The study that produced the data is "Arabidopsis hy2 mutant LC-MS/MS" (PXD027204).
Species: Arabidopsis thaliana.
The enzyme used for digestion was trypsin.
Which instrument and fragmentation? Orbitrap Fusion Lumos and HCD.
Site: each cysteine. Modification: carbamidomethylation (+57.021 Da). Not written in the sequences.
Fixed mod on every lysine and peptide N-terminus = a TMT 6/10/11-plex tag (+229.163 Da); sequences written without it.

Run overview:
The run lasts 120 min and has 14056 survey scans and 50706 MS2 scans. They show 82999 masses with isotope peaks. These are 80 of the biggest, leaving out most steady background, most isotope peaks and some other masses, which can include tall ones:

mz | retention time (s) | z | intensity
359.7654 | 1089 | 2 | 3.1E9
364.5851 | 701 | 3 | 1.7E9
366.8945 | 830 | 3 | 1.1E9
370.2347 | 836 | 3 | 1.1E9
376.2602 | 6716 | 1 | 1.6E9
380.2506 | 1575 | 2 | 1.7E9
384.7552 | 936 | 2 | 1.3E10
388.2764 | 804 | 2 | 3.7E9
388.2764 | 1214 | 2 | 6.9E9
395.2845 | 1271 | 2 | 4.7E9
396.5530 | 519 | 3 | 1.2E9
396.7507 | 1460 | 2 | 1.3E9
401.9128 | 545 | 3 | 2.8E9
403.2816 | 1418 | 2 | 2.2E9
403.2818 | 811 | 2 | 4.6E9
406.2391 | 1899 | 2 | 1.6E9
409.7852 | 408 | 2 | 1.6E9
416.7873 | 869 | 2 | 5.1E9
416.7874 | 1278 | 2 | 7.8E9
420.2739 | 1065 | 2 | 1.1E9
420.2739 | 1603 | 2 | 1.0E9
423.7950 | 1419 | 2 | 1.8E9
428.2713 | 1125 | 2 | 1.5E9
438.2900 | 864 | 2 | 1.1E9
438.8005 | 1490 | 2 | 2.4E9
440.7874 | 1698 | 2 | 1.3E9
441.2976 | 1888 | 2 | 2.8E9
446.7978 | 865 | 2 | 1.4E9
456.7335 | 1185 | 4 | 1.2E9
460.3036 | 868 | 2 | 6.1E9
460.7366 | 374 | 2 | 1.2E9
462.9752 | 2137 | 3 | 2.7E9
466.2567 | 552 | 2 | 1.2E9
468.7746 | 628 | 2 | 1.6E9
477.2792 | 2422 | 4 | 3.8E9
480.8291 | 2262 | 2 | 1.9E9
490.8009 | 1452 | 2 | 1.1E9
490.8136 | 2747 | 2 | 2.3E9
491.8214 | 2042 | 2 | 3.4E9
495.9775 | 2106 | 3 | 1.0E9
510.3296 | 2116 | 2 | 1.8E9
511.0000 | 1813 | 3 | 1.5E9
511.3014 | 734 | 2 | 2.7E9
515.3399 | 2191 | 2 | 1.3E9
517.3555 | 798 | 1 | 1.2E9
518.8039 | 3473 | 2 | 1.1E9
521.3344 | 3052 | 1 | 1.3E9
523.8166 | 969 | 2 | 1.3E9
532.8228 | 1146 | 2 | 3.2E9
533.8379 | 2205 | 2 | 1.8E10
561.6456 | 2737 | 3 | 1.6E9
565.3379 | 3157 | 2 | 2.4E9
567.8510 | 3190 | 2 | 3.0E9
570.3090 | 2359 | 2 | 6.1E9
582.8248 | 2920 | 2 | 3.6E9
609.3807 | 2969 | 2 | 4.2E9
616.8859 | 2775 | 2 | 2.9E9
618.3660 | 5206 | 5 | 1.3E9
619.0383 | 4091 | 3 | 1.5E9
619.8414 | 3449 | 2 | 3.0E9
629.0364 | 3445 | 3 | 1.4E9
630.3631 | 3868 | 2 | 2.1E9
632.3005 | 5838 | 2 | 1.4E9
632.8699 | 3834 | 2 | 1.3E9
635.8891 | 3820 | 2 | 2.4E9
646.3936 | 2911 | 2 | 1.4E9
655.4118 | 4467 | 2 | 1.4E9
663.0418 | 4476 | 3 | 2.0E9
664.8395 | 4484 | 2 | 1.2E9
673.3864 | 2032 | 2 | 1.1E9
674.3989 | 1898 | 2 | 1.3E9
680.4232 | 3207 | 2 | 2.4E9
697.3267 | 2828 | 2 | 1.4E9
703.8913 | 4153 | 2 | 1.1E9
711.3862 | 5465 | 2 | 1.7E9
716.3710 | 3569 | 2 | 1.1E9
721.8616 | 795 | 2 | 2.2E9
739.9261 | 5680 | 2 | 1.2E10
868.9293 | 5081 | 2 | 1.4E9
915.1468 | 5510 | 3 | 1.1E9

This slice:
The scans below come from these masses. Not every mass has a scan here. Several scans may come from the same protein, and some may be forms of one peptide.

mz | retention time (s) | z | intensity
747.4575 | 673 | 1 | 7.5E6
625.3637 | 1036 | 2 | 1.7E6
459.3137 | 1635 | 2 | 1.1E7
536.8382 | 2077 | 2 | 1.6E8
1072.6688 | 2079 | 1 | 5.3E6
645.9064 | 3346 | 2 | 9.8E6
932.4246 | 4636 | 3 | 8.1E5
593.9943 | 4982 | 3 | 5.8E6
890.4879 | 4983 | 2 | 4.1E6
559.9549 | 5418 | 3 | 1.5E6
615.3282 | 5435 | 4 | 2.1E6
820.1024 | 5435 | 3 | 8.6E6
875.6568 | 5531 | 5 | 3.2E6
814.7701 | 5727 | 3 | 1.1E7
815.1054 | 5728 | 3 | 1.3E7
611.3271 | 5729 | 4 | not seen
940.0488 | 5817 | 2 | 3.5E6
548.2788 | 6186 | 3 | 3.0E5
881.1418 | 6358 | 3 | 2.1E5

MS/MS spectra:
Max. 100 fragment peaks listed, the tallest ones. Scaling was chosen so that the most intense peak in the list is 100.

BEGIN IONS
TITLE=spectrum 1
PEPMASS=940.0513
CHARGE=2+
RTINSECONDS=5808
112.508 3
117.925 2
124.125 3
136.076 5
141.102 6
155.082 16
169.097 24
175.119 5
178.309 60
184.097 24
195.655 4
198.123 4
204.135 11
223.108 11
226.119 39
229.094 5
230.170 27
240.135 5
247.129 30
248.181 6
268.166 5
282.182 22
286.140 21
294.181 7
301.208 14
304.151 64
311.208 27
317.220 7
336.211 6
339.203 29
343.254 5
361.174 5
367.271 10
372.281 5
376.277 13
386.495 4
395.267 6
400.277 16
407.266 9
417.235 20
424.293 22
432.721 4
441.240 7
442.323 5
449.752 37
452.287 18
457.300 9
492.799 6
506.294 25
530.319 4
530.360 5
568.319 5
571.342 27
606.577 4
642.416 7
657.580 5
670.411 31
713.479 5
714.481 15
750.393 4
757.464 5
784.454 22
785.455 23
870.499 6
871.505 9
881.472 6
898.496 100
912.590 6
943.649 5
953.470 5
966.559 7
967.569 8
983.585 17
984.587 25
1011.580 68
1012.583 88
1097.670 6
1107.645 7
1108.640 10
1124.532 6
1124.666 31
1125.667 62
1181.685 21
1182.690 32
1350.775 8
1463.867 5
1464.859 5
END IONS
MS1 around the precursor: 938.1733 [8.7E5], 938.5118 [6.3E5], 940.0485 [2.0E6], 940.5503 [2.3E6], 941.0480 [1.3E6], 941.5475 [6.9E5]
Annotation: none made
Peptide matches: unidentified

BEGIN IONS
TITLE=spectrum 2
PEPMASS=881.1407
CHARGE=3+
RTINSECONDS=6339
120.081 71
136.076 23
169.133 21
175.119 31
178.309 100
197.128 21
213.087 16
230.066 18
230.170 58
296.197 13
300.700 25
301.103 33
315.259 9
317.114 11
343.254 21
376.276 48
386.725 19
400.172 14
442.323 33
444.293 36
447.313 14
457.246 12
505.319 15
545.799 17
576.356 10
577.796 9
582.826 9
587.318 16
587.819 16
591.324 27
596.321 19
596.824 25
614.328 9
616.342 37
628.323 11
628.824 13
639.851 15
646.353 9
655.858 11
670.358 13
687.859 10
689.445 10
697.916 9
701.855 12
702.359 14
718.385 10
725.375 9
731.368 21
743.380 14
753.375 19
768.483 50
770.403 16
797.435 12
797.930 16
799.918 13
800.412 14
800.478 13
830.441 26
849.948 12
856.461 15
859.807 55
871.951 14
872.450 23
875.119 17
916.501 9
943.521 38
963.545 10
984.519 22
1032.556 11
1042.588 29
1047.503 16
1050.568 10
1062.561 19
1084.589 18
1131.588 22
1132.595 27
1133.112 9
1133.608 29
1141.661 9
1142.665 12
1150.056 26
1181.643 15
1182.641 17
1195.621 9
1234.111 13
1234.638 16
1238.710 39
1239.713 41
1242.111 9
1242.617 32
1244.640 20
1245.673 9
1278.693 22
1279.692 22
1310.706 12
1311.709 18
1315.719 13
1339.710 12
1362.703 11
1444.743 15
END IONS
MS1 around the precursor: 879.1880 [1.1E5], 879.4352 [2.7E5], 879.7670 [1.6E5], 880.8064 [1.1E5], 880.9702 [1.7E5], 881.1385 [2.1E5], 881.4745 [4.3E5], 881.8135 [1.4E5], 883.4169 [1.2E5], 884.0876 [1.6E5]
Annotation: none made
Peptide matches: unknown
Several fragments fit a peptide of similar m/z: RM(+15.99)PTFFETFPVVLVDGDGIVR (3+, m/z 880.81): 175.119 = y1; 444.293 = y4; 616.342 = y6; 731.368 = y7; 830.441 = y8; 943.521 = y9; 1042.588 = y10; 1141.661 = y11; 1238.710 = y12

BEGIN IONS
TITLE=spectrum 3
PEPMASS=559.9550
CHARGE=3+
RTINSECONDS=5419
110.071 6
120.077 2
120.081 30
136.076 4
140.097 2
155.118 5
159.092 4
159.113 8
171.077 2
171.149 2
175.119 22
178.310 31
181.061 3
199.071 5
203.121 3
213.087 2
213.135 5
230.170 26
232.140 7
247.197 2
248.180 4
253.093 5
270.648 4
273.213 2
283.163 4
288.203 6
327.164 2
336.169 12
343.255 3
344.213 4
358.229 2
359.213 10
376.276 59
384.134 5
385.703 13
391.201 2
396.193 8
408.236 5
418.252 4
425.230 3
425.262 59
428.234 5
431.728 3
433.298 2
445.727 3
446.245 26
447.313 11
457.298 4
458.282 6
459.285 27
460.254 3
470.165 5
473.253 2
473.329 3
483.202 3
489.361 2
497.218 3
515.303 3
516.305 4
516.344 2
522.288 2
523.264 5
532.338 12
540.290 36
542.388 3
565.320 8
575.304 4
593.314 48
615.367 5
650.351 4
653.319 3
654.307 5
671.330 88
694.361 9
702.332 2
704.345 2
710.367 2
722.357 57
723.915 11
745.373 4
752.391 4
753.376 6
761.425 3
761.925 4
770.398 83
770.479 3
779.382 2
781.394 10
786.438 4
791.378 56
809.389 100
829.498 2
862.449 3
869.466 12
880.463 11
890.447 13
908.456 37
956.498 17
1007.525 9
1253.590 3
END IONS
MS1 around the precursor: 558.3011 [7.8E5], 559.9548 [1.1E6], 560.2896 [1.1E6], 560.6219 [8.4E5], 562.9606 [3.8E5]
Annotation: 175.119 = y1; 288.203 = y2; 425.262 = y3; 213.135 = y3++; 540.290 = y4; 270.648 = y4++; 671.330 = y5; 336.169 = y5++; 770.398 = y6; 385.703 = y6++; 869.466 = y7; 956.498 = y8; 359.213 = b1; 446.245 = b2; 593.314 = b3; 722.357 = b4; 809.389 = b5; 908.456 = b6; 1007.525 = b7; 1253.590 = b9; 408.236 = y3-NH3; 523.264 = y4-NH3; 653.319 = y5-H2O; 654.307 = y5-NH3; 327.164 = y5-H2O++; 752.391 = y6-H2O; 753.376 = y6-NH3; 428.234 = b2-H2O; 575.304 = b3-H2O; 704.345 = b4-H2O; 791.378 = b5-H2O; 890.447 = b6-H2O; 418.252 = a2; 565.320 = a3; 694.361 = a4; 781.394 = a5; 880.463 = a6; 253.093 = internal DH; 384.134 = internal MDH; 483.202 = internal VMDH; 497.218 = internal MDHL; 110.071 = H immonium; 120.081 = F immonium; 230.170 = tag ion
Peptide matches:
#1 ESFESVVMDHLR - 0.99
Protein: Geranylgeranyl transferase type-2 subunit beta 2 (RGTB2, Q9LHL5) (or a close relative)

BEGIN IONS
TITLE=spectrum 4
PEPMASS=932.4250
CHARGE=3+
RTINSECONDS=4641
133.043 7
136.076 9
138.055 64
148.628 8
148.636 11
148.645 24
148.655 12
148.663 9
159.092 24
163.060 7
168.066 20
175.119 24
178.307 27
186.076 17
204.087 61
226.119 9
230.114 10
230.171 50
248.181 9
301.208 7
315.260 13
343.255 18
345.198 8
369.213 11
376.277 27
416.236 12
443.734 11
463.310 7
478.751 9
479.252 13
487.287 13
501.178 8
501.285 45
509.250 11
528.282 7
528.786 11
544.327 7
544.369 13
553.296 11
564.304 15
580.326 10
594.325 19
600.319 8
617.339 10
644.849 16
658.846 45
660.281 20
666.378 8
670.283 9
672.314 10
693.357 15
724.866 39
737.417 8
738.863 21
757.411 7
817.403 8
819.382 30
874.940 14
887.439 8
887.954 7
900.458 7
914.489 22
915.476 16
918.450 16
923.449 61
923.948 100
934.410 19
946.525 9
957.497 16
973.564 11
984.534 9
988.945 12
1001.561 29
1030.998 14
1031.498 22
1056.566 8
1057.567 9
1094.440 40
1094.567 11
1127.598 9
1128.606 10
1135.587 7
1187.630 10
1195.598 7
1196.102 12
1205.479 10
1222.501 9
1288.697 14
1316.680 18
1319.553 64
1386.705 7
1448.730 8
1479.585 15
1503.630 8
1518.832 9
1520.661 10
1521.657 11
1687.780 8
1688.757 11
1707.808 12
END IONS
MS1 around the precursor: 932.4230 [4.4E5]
Annotation: 175.119 = y1; 509.250 = y4; 672.314 = y5; 819.382 = y6; 934.410 = y7; 1094.440 = y8; 1222.501 = y9; 1319.553 = y10; 660.281 = y10++; 1479.585 = y11; 1001.561 = b7; 501.285 = b7++; 594.325 = b8++; 1316.680 = b9; 658.846 = b9++; 738.863 = b10++; 988.945 = b14++; 984.534 = b7-NH3; 973.564 = a7; 1288.697 = a9; 501.178 = internal PQCD; 133.043 = C(cam) immonium; 136.076 = Y immonium; 159.092 = W immonium; 230.171 = tag ion
Peptide matches:
#1 RQLTGSEWECPQCDFYNYGR - 0.99
Protein: Zinc finger protein VAR3, chloroplastic (VAR3, Q8S9K3)

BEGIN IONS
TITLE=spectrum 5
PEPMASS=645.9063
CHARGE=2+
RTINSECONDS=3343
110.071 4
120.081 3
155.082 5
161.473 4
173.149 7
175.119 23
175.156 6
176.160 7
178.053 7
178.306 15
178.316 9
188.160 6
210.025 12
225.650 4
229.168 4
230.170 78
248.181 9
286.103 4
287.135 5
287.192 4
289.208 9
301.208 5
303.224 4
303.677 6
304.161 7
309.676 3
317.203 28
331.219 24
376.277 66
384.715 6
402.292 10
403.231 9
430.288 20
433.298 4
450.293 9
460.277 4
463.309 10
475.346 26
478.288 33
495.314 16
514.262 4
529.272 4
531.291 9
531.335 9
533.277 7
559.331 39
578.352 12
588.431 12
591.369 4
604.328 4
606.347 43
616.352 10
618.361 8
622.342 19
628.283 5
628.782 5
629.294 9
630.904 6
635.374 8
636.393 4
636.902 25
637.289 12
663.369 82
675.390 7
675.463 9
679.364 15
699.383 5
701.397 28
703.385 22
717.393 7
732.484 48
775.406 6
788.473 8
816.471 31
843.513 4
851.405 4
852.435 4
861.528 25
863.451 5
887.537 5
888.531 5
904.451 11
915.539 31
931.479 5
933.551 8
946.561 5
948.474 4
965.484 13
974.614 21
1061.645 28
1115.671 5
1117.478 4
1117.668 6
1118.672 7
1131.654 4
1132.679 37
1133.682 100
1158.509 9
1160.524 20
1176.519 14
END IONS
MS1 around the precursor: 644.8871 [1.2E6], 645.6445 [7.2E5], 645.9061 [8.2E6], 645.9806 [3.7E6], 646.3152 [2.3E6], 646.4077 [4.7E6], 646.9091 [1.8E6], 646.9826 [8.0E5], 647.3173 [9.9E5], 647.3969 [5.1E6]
Annotation: 376.277 = y1; 475.346 = y2; 588.431 = y3; 675.463 = y4; 732.484 = y5; 861.528 = y6; 974.614 = y7; 317.203 = b1; 430.288 = b2; 559.331 = b3; 616.352 = b4; 703.385 = b5; 816.471 = b6; 915.539 = b7; 843.513 = y6-H2O; 289.208 = a1; 402.292 = a2; 531.335 = a3; 675.390 = a5; 788.473 = a6; 887.537 = a7; 636.902 = precursor-H2O++; 230.170 = tag ion
Peptide matches:
#1 SLEGSLVK - 0.99
Protein: Zinc finger protein VAR3, chloroplastic (VAR3, Q8S9K3)

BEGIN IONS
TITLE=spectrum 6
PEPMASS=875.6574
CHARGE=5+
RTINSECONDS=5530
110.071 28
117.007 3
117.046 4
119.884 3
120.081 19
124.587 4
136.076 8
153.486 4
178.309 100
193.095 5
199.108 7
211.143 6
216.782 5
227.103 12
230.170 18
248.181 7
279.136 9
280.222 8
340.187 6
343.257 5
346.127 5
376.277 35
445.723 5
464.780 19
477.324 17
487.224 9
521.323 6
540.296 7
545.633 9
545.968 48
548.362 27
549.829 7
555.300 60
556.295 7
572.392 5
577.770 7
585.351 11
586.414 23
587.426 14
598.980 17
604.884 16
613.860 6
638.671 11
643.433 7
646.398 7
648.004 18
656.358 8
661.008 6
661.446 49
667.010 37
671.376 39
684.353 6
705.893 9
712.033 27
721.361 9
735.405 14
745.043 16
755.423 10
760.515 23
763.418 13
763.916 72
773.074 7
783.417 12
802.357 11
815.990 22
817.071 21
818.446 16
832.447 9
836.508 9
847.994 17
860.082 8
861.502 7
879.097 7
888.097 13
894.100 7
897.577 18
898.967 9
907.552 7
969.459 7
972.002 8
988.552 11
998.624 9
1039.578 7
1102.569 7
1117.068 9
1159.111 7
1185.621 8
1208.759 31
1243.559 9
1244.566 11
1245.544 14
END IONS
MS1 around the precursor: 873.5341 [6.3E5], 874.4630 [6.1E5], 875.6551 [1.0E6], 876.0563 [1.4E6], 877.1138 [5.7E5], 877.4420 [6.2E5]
Annotation: 376.277 = y1; 477.324 = y2; 548.362 = y3; 661.446 = y4; 760.515 = y5; 897.577 = y6; 998.624 = y7; 1208.759 = y9; 604.884 = y9++; 847.994 = y13++; 587.426 = b1; 464.780 = b4++; 521.323 = b5++; 549.829 = b6++; 585.351 = b7++; 613.860 = b8++; 671.376 = b9++; 735.405 = b10++; 763.916 = b11++; 832.447 = b12++; 555.300 = b12+++; 598.980 = b13+++; 648.004 = b14+++; 667.010 = b15+++; 721.361 = b16+++; 1117.068 = b17++; 745.043 = b17+++; 817.071 = b19+++; 860.082 = b20+++; 643.433 = y4-H2O; 815.990 = y13-CH4SO++; 199.108 = internal TP; 211.143 = internal PL; 227.103 = internal PE; 340.187 = internal PEL; 346.127 = internal TDE; 487.224 = internal PELM(+15.99); 110.071 = H immonium; 120.081 = F immonium; 136.076 = Y immonium; 230.170 = tag ion
Peptide matches:
#1 KPEDIGAGDQGHMFGYATDETPELM(+15.99)PLTHVLATK with an M+1 precursor - 0.90
Protein: S-adenosylmethionine synthase 3 (METK3, Q9SJL8)

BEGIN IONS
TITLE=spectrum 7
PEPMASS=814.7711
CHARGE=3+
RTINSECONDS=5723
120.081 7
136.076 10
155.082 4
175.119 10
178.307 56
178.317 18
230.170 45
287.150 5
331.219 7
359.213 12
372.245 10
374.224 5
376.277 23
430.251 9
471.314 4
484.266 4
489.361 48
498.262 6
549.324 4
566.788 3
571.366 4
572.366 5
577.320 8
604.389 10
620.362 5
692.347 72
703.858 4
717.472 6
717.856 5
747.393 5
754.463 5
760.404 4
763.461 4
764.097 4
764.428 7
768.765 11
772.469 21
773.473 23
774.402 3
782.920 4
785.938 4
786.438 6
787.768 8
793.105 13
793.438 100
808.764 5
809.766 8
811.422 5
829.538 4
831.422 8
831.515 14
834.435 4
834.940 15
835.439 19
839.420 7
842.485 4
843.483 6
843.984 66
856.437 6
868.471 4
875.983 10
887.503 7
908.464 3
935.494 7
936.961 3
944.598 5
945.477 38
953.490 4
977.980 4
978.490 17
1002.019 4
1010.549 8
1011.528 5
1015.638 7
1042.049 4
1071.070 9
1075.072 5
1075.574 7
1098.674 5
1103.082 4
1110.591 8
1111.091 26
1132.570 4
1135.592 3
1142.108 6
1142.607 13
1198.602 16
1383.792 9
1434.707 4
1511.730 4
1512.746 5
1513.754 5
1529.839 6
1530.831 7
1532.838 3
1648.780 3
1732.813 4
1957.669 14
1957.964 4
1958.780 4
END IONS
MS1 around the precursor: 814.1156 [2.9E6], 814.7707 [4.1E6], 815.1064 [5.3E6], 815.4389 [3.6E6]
Annotation: 376.277 = y1; 489.361 = y2; 604.389 = y3; 717.472 = y4; 831.515 = y5; 944.598 = y6; 1015.638 = y7; 875.983 = y13++; 359.213 = b1; 430.251 = b2; 577.320 = b3; 692.347 = b4; 839.420 = b5; 498.262 = b6++; 1098.674 = y8-CH4SO; 1383.792 = y11-CH4SO; 793.438 = y12-H2O++; 843.984 = y13-CH4SO++; 978.490 = b6-NH3; 1132.570 = b8-NH3; 566.788 = b8-NH3++; 1434.707 = b11-CH4SO; 331.219 = a1; 549.324 = a3; 811.422 = a5; 808.764 = precursor-H2O+++; 120.081 = F immonium; 230.170 = tag ion
Peptide matches:
#1 EAFDFRPGMM(+15.99)AINLDLK - 0.60
#2 EAFDFRPGM(+15.99)MAINLDLK - 0.40
The doubt is over which residue is modified.
Protein: S-adenosylmethionine synthase 3 (METK3, Q9SJL8)

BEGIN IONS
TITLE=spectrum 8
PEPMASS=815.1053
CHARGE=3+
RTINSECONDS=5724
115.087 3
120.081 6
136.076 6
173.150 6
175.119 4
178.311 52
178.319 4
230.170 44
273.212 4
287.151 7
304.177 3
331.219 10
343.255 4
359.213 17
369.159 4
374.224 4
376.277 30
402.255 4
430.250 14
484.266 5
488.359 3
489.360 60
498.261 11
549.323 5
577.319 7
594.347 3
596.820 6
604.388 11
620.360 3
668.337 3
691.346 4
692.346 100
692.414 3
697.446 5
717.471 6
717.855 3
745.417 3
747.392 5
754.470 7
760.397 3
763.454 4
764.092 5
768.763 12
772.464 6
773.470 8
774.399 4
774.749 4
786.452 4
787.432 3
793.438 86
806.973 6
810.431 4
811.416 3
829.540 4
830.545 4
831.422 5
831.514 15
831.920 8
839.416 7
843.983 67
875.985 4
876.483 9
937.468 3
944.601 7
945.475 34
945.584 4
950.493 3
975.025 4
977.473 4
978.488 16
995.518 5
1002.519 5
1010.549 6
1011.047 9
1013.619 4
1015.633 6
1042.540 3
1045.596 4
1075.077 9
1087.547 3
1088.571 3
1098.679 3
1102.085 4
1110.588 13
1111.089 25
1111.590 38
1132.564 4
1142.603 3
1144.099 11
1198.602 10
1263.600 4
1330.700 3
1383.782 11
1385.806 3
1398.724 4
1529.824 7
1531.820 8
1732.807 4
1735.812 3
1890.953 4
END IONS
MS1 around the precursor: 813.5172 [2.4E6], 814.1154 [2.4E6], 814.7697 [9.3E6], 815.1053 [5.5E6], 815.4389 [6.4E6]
Annotation: 376.277 = y1; 489.360 = y2; 604.388 = y3; 717.471 = y4; 831.514 = y5; 944.601 = y6; 1015.633 = y7; 875.985 = y13++; 1042.540 = y16++; 359.213 = b1; 430.250 = b2; 577.319 = b3; 692.346 = b4; 839.416 = b5; 995.518 = b6; 498.261 = b6++; 977.473 = b15++; 1098.679 = y8-CH4SO; 1383.782 = y11-CH4SO; 793.438 = y12-H2O++; 843.983 = y13-CH4SO++; 1010.549 = y16-CH4SO++; 978.488 = b6-NH3; 1132.564 = b8-NH3; 1263.600 = b9-NH3; 331.219 = a1; 402.255 = a2; 549.323 = a3; 811.416 = a5; 304.177 = internal FR; 120.081 = F immonium; 230.170 = tag ion; 876.483 = y13++ iso1; 1011.047 = y16-CH4SO++ iso1
Peptide matches:
#1 EAFDFRPGMM(+15.99)AINLDLK with an M+1 precursor - 0.75
#2 EAFDFRPGM(+15.99)MAINLDLK with an M+1 precursor - 0.20
The doubt is over which residue is modified.
Protein: S-adenosylmethionine synthase 3 (METK3, Q9SJL8)

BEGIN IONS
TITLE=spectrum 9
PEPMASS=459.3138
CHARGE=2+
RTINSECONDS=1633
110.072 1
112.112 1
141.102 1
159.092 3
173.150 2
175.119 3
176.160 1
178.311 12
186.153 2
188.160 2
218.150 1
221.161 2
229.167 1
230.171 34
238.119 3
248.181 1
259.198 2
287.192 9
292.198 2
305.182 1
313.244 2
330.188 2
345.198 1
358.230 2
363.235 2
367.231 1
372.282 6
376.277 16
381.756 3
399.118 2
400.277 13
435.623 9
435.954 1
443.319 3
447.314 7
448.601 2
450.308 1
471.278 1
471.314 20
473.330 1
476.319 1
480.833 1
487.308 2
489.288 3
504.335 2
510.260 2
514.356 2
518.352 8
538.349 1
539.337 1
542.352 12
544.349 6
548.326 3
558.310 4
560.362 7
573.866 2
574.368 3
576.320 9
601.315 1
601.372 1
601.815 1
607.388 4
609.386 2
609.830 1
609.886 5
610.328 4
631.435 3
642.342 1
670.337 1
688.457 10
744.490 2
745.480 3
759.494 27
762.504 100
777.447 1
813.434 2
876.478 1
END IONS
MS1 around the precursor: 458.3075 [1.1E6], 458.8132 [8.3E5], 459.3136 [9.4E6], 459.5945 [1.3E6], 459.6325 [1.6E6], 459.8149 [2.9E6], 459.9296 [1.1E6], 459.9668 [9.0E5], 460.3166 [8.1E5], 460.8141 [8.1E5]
Annotation: none made
Peptide matches: none found

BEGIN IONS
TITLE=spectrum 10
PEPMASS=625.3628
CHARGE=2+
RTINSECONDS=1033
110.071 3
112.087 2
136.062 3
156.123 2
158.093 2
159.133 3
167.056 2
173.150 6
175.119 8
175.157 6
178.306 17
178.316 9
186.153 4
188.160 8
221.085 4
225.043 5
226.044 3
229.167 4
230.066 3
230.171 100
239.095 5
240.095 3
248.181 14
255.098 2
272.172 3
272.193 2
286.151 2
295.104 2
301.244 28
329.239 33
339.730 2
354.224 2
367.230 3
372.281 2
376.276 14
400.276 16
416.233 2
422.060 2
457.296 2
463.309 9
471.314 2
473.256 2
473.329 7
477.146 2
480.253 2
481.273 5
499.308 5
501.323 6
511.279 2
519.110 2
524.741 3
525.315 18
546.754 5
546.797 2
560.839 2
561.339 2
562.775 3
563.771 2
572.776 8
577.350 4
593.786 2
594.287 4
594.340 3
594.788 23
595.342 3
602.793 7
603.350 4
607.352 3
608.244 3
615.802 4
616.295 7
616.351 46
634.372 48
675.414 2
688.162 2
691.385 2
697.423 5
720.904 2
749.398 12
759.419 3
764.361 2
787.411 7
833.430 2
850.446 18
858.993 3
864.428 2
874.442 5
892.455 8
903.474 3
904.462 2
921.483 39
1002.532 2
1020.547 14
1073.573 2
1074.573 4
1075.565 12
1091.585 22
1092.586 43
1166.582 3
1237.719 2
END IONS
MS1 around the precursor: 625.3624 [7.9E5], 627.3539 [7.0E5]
Annotation: 376.276 = y1; 463.309 = y2; 577.350 = y3; 634.372 = y4; 749.398 = y5; 850.446 = y6; 921.483 = y7; 329.239 = b1; 400.276 = b2; 501.323 = b3; 616.351 = b4; 787.411 = b6; 874.442 = b7; 833.430 = y6-NH3; 903.474 = y7-H2O; 904.462 = y7-NH3; 301.244 = a1; 372.281 = a2; 473.329 = a3; 759.419 = a6; 230.171 = tag ion
Peptide matches:
#1 VATDGNSK - 0.99
Protein: Zinc finger protein VAR3, chloroplastic (VAR3, Q8S9K3)

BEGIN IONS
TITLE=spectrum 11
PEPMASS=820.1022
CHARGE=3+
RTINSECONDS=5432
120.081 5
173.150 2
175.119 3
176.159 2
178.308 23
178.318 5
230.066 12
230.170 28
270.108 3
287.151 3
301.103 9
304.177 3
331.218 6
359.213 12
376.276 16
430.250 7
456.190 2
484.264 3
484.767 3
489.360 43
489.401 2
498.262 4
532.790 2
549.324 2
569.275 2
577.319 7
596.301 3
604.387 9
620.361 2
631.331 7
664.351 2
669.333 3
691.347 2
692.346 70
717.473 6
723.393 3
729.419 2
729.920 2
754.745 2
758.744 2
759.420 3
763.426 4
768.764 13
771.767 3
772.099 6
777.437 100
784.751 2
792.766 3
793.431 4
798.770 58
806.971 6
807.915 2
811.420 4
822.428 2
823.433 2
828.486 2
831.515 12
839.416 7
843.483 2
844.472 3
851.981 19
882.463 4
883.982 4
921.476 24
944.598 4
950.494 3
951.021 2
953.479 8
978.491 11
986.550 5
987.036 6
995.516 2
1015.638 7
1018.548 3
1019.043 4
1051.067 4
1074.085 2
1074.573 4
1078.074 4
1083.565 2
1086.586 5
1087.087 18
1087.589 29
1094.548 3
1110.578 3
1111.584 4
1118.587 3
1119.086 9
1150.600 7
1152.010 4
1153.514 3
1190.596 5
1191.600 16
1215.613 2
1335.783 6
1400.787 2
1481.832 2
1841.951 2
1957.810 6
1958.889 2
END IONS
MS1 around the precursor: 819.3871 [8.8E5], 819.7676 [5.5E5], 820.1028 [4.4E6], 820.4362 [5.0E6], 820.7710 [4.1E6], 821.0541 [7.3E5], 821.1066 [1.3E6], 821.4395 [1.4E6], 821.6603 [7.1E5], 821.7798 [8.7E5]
Annotation: 376.276 = y1; 489.360 = y2; 604.387 = y3; 717.473 = y4; 831.515 = y5; 944.598 = y6; 1015.638 = y7; 883.982 = y13++; 359.213 = b1; 430.250 = b2; 577.319 = b3; 692.346 = b4; 839.416 = b5; 995.516 = b6; 498.262 = b6++; 723.393 = y11-H2O++; 851.981 = y13-CH4SO++; 978.491 = b6-NH3; 331.218 = a1; 549.324 = a3; 664.351 = a4; 811.420 = a5; 798.770 = precursor-CH4SO+++; 120.081 = F immonium; 230.170 = tag ion
Peptide matches:
#1 EAFDFRPGM(+15.99)M(+15.99)AINLDLK - 0.98
Protein: S-adenosylmethionine synthase 3 (METK3, Q9SJL8)

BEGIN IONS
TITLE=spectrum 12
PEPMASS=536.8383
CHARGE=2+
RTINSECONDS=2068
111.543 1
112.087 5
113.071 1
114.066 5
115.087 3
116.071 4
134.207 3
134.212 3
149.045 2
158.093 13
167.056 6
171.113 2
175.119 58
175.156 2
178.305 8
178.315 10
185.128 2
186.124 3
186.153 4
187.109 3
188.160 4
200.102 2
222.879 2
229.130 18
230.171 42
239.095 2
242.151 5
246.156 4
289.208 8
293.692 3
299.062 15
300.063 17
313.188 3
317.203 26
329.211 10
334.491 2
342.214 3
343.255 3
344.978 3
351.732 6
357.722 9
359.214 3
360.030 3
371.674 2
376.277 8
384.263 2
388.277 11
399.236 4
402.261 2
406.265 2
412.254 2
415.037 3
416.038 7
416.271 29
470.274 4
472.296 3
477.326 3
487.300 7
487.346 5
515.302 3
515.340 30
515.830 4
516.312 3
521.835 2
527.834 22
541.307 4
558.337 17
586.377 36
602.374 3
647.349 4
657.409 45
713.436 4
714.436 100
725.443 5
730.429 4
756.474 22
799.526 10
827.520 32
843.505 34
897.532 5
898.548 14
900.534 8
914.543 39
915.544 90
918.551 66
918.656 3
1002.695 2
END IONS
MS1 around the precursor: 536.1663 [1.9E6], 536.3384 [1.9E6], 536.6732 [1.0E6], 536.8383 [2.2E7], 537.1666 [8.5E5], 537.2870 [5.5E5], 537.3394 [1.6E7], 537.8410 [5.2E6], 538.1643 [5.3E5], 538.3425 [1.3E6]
Annotation: 175.119 = y1; 246.156 = y2; 487.300 = y5; 558.337 = y6; 756.474 = y8; 317.203 = b1; 416.271 = b2; 515.340 = b3; 586.377 = b4; 657.409 = b5; 714.436 = b6; 827.520 = b7; 158.093 = y1-NH3; 229.130 = y2-NH3; 342.214 = y3-NH3; 399.236 = y4-NH3; 470.274 = y5-NH3; 541.307 = y6-NH3; 289.208 = a1; 388.277 = a2; 487.346 = a3; 799.526 = a7; 527.834 = precursor-H2O++; 171.113 = internal VA; 185.128 = internal LA; 200.102 = internal AAG; 242.151 = internal VAA; 313.188 = internal AAGL; 112.087 = R-NH3 immonium; 230.171 = tag ion
Peptide matches:
#1 SVVAAGLAR - 0.99
Protein: S-adenosylmethionine synthase 3 (METK3, Q9SJL8)

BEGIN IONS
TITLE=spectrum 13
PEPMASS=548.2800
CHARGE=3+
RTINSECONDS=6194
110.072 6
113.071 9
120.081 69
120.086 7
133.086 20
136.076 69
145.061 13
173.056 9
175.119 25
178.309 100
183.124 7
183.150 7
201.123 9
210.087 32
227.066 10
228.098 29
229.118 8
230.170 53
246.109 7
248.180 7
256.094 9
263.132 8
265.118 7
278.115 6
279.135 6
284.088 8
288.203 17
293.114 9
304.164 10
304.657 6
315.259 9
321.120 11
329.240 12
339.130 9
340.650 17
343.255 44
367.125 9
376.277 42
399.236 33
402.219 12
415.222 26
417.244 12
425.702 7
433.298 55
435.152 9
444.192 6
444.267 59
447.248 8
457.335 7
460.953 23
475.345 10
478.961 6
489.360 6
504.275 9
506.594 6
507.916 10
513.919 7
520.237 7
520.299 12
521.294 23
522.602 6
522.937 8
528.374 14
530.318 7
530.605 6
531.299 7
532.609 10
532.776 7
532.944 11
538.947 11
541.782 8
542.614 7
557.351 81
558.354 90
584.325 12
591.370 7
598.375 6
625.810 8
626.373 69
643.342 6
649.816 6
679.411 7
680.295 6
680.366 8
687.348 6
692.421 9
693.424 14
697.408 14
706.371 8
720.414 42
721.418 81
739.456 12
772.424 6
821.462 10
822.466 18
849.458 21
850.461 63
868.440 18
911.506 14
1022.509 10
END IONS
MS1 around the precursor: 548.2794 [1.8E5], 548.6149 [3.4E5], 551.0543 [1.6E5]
Annotation: none made
Peptide matches: unidentified

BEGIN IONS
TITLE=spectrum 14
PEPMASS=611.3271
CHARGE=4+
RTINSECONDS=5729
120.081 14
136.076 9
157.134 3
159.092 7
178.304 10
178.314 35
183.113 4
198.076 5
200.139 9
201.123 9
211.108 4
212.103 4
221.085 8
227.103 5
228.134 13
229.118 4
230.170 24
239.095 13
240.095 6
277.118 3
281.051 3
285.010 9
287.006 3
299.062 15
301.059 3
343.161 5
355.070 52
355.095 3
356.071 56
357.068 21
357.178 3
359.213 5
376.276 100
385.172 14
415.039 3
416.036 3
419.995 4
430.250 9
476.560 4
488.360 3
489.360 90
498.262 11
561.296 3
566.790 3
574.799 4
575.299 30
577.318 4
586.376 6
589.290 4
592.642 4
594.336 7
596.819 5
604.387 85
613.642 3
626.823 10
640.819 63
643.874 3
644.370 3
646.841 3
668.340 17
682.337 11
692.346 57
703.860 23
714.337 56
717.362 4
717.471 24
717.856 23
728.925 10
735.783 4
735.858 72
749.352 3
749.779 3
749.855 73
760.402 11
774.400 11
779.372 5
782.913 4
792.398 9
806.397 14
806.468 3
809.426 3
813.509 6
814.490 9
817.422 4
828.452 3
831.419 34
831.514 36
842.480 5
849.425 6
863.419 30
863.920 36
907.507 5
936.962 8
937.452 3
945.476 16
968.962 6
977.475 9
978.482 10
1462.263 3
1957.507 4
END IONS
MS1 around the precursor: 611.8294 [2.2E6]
Relative to scan 11, this peptide measures about 16.01 Da lighter. Shared peaks include scan 11's b3, b4, b6++, y1, y2, y3, y4 and y5.
Annotation: 376.276 = y1; 489.360 = y2; 604.387 = y3; 717.471 = y4; 831.514 = y5; 359.213 = b1; 430.250 = b2; 577.318 = b3; 692.346 = b4; 498.262 = b6++; 575.299 = b8++; 640.819 = b9++; 714.337 = b10++; 749.855 = b11++; 806.397 = b12++; 863.419 = b13++; 977.475 = b15++; 586.376 = y3-H2O; 813.509 = y5-H2O; 814.490 = y5-NH3; 978.482 = b6-NH3; 566.790 = b8-NH3++; 968.962 = b15-NH3++; 200.139 = internal IN-CO; 201.123 = internal LD-CO; 228.134 = internal IN; 229.118 = internal LD; 343.161 = internal NLD; 120.081 = F immonium; 230.170 = tag ion; 863.920 = b13++ iso1
Peptide matches:
#1 EAFDFRPGMM(+15.99)AINLDLK - 0.95
Protein: S-adenosylmethionine synthase 3 (METK3, Q9SJL8)

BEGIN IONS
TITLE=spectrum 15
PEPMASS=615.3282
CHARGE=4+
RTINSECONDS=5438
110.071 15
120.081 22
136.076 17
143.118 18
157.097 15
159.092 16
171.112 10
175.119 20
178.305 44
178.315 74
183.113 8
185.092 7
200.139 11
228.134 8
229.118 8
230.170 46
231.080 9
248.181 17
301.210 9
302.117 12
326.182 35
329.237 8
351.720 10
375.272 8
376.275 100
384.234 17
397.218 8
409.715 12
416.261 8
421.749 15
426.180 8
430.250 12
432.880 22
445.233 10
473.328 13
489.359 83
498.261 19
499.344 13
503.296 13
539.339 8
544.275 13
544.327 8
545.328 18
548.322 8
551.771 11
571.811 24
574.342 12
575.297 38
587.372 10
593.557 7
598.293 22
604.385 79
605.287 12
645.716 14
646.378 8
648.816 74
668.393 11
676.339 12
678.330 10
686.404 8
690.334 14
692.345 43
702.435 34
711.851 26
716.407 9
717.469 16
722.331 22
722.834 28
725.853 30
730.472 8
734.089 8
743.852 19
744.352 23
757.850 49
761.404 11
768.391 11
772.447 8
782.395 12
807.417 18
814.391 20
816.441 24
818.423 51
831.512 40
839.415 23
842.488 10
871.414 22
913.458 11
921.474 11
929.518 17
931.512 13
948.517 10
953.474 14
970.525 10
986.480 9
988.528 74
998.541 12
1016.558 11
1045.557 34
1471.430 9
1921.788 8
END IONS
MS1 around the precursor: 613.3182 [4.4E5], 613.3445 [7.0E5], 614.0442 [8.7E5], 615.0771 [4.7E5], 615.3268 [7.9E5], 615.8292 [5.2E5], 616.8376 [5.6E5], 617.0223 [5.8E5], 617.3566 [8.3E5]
The same neutral mass as scan 11, at another charge and at about the same time. Shared peaks include scan 11's b4, b5, b6++, y1, y2, y3, y4 and y5.
Annotation: 376.275 = y1; 489.359 = y2; 604.385 = y3; 717.469 = y4; 831.512 = y5; 416.261 = y5++; 430.250 = b2; 692.345 = b4; 839.415 = b5; 498.261 = b6++; 575.297 = b8++; 648.816 = b9++; 722.331 = b10++; 757.850 = b11++; 814.391 = b12++; 871.414 = b13++; 302.117 = internal PGM(+15.99); 120.081 = F immonium; 230.170 = tag ion; 722.834 = b10++ iso1
Peptide matches:
#1 EAFDFRPGM(+15.99)M(+15.99)AINLDLK - 0.99
Protein: S-adenosylmethionine synthase 3 (METK3, Q9SJL8)

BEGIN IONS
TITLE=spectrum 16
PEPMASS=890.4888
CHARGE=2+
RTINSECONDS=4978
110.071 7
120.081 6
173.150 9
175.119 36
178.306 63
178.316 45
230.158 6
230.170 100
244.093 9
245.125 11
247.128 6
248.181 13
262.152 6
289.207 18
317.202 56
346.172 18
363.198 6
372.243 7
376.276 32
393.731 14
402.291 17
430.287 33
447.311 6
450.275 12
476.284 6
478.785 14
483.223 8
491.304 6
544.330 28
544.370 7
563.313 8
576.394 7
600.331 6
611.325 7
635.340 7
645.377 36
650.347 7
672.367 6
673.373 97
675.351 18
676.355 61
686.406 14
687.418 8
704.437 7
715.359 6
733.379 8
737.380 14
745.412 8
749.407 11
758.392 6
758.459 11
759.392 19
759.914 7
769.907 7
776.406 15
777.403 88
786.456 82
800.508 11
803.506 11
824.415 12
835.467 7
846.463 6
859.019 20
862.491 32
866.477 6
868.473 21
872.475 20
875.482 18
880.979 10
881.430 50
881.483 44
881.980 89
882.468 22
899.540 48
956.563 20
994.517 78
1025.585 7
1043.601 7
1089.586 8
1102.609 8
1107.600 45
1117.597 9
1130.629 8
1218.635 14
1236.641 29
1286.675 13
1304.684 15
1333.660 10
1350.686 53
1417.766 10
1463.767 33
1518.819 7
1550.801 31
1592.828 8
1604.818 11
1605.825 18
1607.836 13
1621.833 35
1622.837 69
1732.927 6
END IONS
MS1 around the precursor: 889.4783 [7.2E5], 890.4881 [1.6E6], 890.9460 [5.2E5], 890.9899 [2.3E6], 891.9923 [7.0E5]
Annotation: 175.119 = y1; 262.152 = y2; 363.198 = y3; 476.284 = y4; 563.313 = y5; 650.347 = y6; 737.380 = y7; 824.415 = y8; 881.430 = y9; 994.517 = y10; 1107.600 = y11; 1236.641 = y12; 1350.686 = y13; 1463.767 = y14; 317.202 = b1; 430.287 = b2; 544.330 = b3; 673.373 = b4; 786.456 = b5; 899.540 = b6; 956.563 = b7; 1043.601 = b8; 1130.629 = b9; 1304.684 = b11; 1417.766 = b12; 1518.819 = b13; 245.125 = y2-NH3; 346.172 = y3-NH3; 1089.586 = y11-H2O; 1218.635 = y12-H2O; 1333.660 = y13-NH3; 1025.585 = b8-H2O; 1286.675 = b11-H2O; 289.207 = a1; 402.291 = a2; 645.377 = a4; 758.459 = a5; 881.483 = precursor-H2O++; 881.980 = precursor-NH3++; 244.093 = internal NE; 230.170 = tag ion
Peptide matches:
#1 SLNEILGSSSSLTSR - 0.99
Protein: Zinc finger protein VAR3, chloroplastic (VAR3, Q8S9K3)

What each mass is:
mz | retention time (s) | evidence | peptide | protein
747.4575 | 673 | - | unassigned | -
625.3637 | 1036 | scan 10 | VATDGNSK | VAR3
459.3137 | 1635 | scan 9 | unassigned | -
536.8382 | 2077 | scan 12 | SVVAAGLAR | METK3
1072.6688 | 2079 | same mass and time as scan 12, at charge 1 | SVVAAGLAR | METK3
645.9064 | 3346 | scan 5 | SLEGSLVK | VAR3
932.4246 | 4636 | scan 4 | RQLTGSEWECPQCDFYNYGR | VAR3
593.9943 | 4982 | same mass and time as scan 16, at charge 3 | SLNEILGSSSSLTSR | VAR3
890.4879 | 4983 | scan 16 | SLNEILGSSSSLTSR | VAR3
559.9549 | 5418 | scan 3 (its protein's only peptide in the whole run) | ESFESVVMDHLR | RGTB2 (or a close relative) (rests on one peptide)
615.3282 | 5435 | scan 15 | EAFDFRPGM(+15.99)M(+15.99)AINLDLK | METK3
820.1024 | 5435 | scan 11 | EAFDFRPGM(+15.99)M(+15.99)AINLDLK | METK3
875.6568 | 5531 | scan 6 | KPEDIGAGDQGHMFGYATDETPELM(+15.99)PLTHVLATK with an M+1 precursor | METK3
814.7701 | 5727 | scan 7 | EAFDFRPGMM(+15.99)AINLDLK (site uncertain) | METK3
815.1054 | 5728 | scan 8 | EAFDFRPGMM(+15.99)AINLDLK with an M+1 precursor (site uncertain) | METK3
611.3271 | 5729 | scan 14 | EAFDFRPGMM(+15.99)AINLDLK | METK3
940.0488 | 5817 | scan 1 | unassigned | -
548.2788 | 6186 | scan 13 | unassigned | -
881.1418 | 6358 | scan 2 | unassigned | -

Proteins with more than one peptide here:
- Scans 4, 5, 10 and 16: 4 peptides of Zinc finger protein VAR3, chloroplastic (VAR3, Q8S9K3). These scans cover residues 306-325, 422-429, 443-457 and 666-673 of its 758 residues.
- Scans 6, 7, 8, 11, 12, 14 and 15: 3 peptides of S-adenosylmethionine synthase 3 (METK3, Q9SJL8). These scans cover residues 114-147, 292-300 and 339-355 of its 390 residues.